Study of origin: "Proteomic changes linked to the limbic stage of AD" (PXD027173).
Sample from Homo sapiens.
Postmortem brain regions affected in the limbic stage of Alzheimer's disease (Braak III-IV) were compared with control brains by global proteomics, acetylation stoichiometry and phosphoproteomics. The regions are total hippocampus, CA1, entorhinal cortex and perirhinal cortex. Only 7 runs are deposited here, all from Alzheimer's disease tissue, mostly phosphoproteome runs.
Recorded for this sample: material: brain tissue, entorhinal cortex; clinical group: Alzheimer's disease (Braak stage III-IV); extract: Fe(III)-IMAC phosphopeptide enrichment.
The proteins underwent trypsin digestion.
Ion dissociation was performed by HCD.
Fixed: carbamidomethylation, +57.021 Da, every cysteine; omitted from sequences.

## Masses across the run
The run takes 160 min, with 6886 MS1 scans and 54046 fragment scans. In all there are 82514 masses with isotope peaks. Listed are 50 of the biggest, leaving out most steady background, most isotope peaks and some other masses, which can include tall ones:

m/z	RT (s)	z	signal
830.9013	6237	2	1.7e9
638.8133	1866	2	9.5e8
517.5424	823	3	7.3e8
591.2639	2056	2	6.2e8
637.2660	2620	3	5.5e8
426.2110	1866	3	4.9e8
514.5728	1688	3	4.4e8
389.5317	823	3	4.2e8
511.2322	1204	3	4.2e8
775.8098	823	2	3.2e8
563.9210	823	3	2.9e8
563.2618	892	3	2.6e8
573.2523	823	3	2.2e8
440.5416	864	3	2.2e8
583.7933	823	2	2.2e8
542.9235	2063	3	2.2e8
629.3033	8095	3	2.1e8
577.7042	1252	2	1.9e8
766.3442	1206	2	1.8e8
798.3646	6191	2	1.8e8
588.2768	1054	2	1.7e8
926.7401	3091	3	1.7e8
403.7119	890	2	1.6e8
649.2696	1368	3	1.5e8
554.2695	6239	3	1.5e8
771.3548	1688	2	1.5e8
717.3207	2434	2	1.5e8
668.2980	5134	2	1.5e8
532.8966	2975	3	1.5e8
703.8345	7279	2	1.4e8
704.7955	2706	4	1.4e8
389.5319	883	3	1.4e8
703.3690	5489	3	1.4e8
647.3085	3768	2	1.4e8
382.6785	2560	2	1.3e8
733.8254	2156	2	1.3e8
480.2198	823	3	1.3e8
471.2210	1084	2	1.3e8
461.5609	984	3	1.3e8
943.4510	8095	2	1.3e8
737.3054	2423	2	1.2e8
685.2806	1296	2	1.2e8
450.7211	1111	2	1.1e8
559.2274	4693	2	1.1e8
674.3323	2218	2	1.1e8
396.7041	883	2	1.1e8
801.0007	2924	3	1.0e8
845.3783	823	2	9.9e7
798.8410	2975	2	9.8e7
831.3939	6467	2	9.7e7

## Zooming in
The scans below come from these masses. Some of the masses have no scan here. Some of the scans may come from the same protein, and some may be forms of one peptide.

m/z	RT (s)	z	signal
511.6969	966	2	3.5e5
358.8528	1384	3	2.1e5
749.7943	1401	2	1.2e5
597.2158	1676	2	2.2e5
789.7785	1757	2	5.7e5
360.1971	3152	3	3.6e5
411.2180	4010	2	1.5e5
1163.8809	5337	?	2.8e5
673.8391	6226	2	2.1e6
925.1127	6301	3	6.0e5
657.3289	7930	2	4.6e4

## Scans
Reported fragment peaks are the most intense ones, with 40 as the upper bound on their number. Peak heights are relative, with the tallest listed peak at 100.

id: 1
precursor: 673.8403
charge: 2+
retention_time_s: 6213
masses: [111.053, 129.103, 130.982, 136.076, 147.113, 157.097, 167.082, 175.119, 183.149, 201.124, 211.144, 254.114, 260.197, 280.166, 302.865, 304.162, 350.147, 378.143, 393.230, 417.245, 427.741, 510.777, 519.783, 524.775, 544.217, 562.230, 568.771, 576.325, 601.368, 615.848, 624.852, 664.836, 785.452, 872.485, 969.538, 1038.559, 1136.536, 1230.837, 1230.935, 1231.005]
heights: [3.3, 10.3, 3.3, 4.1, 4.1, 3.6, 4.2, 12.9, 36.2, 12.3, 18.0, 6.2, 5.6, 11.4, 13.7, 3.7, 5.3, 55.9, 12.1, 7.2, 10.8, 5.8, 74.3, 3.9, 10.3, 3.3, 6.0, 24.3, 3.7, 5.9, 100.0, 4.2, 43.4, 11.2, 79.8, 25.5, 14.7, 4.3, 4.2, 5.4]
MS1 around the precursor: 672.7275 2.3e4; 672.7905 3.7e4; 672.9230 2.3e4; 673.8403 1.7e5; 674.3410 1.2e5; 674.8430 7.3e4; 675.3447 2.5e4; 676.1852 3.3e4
Peaks accounted for: 175.12 y1 | 304.16 y2 | 417.25 y3 | 601.37 y5 | 785.45 y7 | 393.23 y7++ | 872.49 y8 | 969.54 y9 | 1136.54 y10 | 568.77 y10++ | 211.14 b2 | 378.14 b3 | 562.23 b5 | 427.74 y8-H2O++ | 1038.56 y10-H3PO4 | 519.78 y10-H3PO4++ | 576.33 y11-H3PO4++ | 280.17 b3-H3PO4 | 544.22 b5-H2O | 183.15 a2 | 350.15 a3 | 624.85 precursor-H3PO4++ | 664.84 precursor-H2O++
Peptide call: PIS(ph)PSPSAILER 99%

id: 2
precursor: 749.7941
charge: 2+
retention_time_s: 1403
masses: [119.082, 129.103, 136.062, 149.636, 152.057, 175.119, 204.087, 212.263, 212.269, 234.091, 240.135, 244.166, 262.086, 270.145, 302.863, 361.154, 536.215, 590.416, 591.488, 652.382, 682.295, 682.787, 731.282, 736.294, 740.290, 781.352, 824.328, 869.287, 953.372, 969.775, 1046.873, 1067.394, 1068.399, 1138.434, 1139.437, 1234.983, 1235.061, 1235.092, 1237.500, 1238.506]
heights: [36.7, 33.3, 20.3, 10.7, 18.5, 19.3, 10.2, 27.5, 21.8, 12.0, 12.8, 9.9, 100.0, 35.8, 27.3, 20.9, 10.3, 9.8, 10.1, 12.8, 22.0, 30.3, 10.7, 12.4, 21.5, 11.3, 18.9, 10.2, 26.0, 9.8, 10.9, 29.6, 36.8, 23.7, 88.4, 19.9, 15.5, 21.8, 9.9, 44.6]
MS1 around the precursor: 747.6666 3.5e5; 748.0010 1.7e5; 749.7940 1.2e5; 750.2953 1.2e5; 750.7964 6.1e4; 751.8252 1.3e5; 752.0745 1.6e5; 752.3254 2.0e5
Peaks accounted for: 536.22 y4 | 736.29 y6 | 1067.39 y9 | 1138.43 y10 | 1237.50 y11 | 262.09 b2 | 361.15 b3 | 129.10 y1-H2O | 234.09 a2 | 1068.40 y9 13C
Peptide call: TCVADESAENCDK 90%

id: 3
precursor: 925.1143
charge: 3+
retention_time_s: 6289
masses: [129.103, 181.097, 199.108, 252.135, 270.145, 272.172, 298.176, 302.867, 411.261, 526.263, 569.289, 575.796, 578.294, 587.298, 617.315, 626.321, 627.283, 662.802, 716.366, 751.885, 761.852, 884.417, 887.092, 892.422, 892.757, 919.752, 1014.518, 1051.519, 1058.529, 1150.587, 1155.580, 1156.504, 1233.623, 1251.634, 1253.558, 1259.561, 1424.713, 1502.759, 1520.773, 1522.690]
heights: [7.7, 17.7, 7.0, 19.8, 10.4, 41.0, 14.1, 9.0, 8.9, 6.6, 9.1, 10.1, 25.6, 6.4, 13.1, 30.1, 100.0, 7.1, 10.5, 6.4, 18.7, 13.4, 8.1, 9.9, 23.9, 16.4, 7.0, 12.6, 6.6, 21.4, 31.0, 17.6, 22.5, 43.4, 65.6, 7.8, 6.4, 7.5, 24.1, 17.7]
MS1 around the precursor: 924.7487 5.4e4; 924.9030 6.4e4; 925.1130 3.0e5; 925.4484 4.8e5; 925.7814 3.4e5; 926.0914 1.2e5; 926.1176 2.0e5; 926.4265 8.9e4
Peaks accounted for: 272.17 y2 | 1156.50 y9 | 1253.56 y10 | 627.28 y10++ | 662.80 y11++ | 1522.69 y13 | 761.85 y13++ | 298.18 b3 | 411.26 b4 | 1051.52 b11 | 526.26 b11++ | 1150.59 b12 | 575.80 b12++ | 1251.63 b13 | 626.32 b13++ | 1520.77 b16 | 1058.53 y9-H3PO4 | 1155.58 y10-H3PO4 | 578.29 y10-H3PO4++ | 1424.71 y13-H3PO4 | 1233.62 b13-H2O | 617.32 b13-H2O++ | 716.37 b15-H2O++ | 1502.76 b16-H2O | 751.89 b16-H2O++ | 181.10 int. TP-H2O | 199.11 int. TP | 252.14 int. PTA-H2O | 270.15 int. PTA
Peptide call: SPLLSASHSGNVTPTAPPYLQESS(ph)PR 80%; SPLLSASHSGNVTPTAPPYLQES(ph)SPR 10%
The peaks do not settle the modification site.

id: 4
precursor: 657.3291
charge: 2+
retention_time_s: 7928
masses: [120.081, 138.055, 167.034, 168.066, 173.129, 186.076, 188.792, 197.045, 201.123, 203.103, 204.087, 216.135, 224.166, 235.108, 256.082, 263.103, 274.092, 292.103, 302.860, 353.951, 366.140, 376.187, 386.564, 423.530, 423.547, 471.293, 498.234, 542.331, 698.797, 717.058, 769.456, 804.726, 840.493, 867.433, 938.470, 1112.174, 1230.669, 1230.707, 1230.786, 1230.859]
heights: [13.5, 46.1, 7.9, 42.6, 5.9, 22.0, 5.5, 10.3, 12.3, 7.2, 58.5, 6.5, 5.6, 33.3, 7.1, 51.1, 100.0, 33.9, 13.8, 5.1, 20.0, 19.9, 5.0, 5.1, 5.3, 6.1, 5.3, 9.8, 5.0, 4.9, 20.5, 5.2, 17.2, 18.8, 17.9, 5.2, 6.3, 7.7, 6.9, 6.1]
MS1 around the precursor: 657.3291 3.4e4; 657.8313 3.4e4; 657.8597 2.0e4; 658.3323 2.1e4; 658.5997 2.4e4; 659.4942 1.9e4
Peaks accounted for: 498.23 y4 | 867.43 y9 | 938.47 y10 | 263.10 b2 | 376.19 b3 | 216.14 y2-H3PO4 | 471.29 y5-H3PO4 | 542.33 y6-H3PO4 | 769.46 y9-H3PO4 | 840.49 y10-H3PO4 | 235.11 a2 | 120.08 immonium F
Peptide call: DFLAGGIAAAIS(ph)K 99%

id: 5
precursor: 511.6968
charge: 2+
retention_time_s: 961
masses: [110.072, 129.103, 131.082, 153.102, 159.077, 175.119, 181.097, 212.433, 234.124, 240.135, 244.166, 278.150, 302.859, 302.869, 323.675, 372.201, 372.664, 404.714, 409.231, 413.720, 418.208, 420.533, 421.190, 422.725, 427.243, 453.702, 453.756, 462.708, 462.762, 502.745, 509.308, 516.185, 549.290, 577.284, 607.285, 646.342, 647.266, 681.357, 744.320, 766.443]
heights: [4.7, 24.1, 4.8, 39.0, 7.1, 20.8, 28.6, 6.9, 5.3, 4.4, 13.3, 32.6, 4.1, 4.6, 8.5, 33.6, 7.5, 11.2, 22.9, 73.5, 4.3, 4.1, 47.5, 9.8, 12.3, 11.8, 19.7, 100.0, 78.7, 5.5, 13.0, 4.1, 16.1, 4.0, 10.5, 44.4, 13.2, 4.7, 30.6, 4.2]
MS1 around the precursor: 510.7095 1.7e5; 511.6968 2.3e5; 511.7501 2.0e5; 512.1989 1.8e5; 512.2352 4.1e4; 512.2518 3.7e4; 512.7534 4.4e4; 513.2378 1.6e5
Peaks accounted for: 175.12 y1 | 409.23 y3 | 647.27 y5 | 744.32 y6 | 372.66 y6++ | 421.19 y7++ | 549.29 y5-H3PO4 | 646.34 y6-H3PO4 | 323.68 y6-H3PO4++ | 372.20 y7-H3PO4++ | 181.10 b2-H3PO4 | 278.15 b3-H3PO4 | 516.19 b5-H3PO4 | 462.71 precursor-H3PO4++ | 110.07 immonium H
Peptide call: T(ph)PPAS(ph)PHR 99%

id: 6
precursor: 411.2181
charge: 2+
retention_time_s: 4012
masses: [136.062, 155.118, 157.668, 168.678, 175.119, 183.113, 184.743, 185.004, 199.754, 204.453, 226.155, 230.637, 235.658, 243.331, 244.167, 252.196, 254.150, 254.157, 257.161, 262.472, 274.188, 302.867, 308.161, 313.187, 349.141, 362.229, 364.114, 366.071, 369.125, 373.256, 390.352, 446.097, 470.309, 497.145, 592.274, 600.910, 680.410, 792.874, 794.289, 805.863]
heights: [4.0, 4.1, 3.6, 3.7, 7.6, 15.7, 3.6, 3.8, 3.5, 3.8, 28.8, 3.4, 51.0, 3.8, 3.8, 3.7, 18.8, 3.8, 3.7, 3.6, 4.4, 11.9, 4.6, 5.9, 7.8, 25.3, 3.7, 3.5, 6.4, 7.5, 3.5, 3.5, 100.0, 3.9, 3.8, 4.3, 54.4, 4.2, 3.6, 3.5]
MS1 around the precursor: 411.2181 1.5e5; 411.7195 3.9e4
Peaks accounted for: 175.12 y1 | 274.19 y2 | 373.26 y3 | 470.31 y4 | 235.66 y4++ | 257.16 y2-NH3 | 254.15 b3-H3PO4 | 362.23 precursor-H3PO4++
Peptide call: AS(ph)LPVVR 95%

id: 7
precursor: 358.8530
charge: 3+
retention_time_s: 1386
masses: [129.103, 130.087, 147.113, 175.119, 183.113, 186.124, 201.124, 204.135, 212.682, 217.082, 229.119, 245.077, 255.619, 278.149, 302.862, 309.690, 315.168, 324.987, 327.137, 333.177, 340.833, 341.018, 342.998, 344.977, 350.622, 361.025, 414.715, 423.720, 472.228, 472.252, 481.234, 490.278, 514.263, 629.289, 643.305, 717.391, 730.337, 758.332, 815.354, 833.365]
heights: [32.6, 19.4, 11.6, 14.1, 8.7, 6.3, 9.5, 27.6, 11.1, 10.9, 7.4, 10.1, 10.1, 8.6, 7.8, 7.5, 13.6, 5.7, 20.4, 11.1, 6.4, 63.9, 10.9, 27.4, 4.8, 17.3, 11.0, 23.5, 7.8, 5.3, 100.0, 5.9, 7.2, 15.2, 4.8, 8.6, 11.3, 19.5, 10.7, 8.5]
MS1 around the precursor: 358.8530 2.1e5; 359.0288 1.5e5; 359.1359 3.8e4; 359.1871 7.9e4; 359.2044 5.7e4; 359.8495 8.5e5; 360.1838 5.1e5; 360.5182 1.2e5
Peaks accounted for: 147.11 y1 | 204.14 y2 | 333.18 y3 | 717.39 y6 | 423.72 y7++ | 481.23 y8++ | 229.12 b2 | 129.10 y1-H2O | 130.09 y1-NH3 | 186.12 y2-H2O | 315.17 y3-H2O | 414.72 y7-H2O++ | 472.23 y8-H2O++ | 201.12 a2 | 217.08 int. DE-CO | 245.08 int. DE | 514.26 int. DELR
Peptide call: LDELRDEGK 95%

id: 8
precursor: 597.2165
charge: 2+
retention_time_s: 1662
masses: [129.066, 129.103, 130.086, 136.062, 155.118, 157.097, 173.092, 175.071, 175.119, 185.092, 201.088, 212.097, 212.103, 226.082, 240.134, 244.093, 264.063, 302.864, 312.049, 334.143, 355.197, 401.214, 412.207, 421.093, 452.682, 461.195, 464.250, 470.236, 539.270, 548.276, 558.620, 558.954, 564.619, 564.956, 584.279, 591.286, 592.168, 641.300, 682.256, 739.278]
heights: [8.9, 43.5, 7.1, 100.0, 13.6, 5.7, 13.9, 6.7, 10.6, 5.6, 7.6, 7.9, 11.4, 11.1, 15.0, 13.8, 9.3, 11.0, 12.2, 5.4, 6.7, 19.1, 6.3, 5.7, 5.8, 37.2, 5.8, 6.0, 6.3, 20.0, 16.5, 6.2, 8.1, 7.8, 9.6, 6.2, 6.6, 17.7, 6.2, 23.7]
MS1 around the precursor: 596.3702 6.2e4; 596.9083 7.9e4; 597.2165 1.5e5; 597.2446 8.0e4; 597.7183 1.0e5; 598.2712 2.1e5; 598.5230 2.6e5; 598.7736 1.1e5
Peaks accounted for: 175.12 y1 | 401.21 y3 | 682.26 y5 | 739.28 y6 | 175.07 b2 | 470.24 y4-H3PO4 | 584.28 y5-H3PO4 | 641.30 y6-H3PO4 | 461.20 y8-H3PO4++ | 244.09 b3-H3PO4
Peptide call: SSS(ph)LGNS(ph)PER 90%

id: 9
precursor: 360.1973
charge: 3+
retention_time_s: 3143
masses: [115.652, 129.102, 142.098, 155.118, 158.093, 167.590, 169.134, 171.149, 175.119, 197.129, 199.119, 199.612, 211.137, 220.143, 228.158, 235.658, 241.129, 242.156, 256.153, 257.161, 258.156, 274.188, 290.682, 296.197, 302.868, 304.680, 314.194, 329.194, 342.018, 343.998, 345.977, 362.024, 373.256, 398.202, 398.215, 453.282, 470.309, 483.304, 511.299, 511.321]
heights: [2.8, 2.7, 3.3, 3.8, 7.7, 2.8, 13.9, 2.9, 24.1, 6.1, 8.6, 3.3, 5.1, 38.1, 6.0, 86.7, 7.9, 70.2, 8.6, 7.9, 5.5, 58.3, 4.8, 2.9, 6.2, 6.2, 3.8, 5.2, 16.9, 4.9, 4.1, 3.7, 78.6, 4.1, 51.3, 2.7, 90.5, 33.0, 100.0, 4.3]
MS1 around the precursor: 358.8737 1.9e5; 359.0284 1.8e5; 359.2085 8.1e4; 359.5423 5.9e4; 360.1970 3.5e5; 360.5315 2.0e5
Compared with scan 6, the neutral mass is about 257.15 Da heavier. Shared peaks include scan 6's y1, y2, y3, y4 and y4++.
Peaks accounted for: 175.12 y1 | 274.19 y2 | 373.26 y3 | 470.31 y4 | 235.66 y4++ | 258.16 b2 | 329.19 b3 | 158.09 y1-NH3 | 257.16 y2-NH3 | 453.28 y4-NH3 | 241.13 b2-NH3 | 398.22 b4-H3PO4 | 199.61 b4-H3PO4++ | 511.30 b5-H3PO4 | 256.15 b5-H3PO4++ | 304.68 b6-H3PO4++ | 169.13 int. PV-CO | 197.13 int. PV | 296.20 int. PVV
Peptide call: TRAS(ph)LPVVR 99%

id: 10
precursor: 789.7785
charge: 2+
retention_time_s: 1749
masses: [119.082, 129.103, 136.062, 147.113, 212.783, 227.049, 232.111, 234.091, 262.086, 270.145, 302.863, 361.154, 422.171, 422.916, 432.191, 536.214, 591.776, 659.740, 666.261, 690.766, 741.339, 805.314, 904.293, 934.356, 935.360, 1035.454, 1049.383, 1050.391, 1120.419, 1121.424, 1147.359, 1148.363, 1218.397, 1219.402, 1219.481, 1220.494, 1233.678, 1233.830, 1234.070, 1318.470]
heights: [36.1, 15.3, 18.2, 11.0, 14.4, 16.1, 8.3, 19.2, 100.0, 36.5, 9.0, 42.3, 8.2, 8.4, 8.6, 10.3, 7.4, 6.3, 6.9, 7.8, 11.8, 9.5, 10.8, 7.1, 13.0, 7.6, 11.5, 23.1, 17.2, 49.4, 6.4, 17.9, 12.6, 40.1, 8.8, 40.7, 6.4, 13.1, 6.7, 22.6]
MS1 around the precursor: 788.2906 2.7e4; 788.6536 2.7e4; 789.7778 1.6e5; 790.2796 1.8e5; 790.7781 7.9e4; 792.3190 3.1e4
Against scan 2, the neutral mass is about 79.97 Da heavier. Recurring here: that scan's b2, b3 and y4. Shifted by that mass: that scan's y9 to 1147.36, y10 to 1218.40.
Peaks accounted for: 147.11 y1 | 422.17 y3 | 536.21 y4 | 1147.36 y9 | 1218.40 y10 | 262.09 b2 | 361.15 b3 | 432.19 b4 | 129.10 y1-H2O | 805.31 y7-H3PO4 | 934.36 y8-H3PO4 | 1049.38 y9-H3PO4 | 1120.42 y10-H3PO4 | 1219.48 y11-H3PO4 | 234.09 a2
Peptide call: TCVADES(ph)AENCDK 99%

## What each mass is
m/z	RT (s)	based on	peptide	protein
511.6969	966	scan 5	T(ph)PPAS(ph)PHR	KIAA1217
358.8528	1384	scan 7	LDELRDEGK	ALB
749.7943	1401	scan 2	TCVADESAENCDK	ALB
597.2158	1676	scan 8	SSS(ph)LGNS(ph)PER	ATAT1
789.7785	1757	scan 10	TCVADES(ph)AENCDK	ALB
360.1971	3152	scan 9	TRAS(ph)LPVVR	KIAA1217
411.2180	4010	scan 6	AS(ph)LPVVR	KIAA1217
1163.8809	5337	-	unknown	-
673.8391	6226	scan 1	PIS(ph)PSPSAILER	KIAA1217
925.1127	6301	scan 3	SPLLSASHSGNVTPTAPPYLQESS(ph)PR (site uncertain)	PIP4P2
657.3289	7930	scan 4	DFLAGGIAAAIS(ph)K	SLC25A6

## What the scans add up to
- Scans 1, 5, 6 and 9: 4 peptides of Sickle tail protein homolog (KIAA1217, Q5T5P2). These scans cover residues 166-174, 359-370 and 470-477 of its 1943 residues.
- Scans 2, 7 and 10: 2 peptides of Albumin (ALB, P02768). These scans cover residues 76-88 and 206-214 of its 609 residues.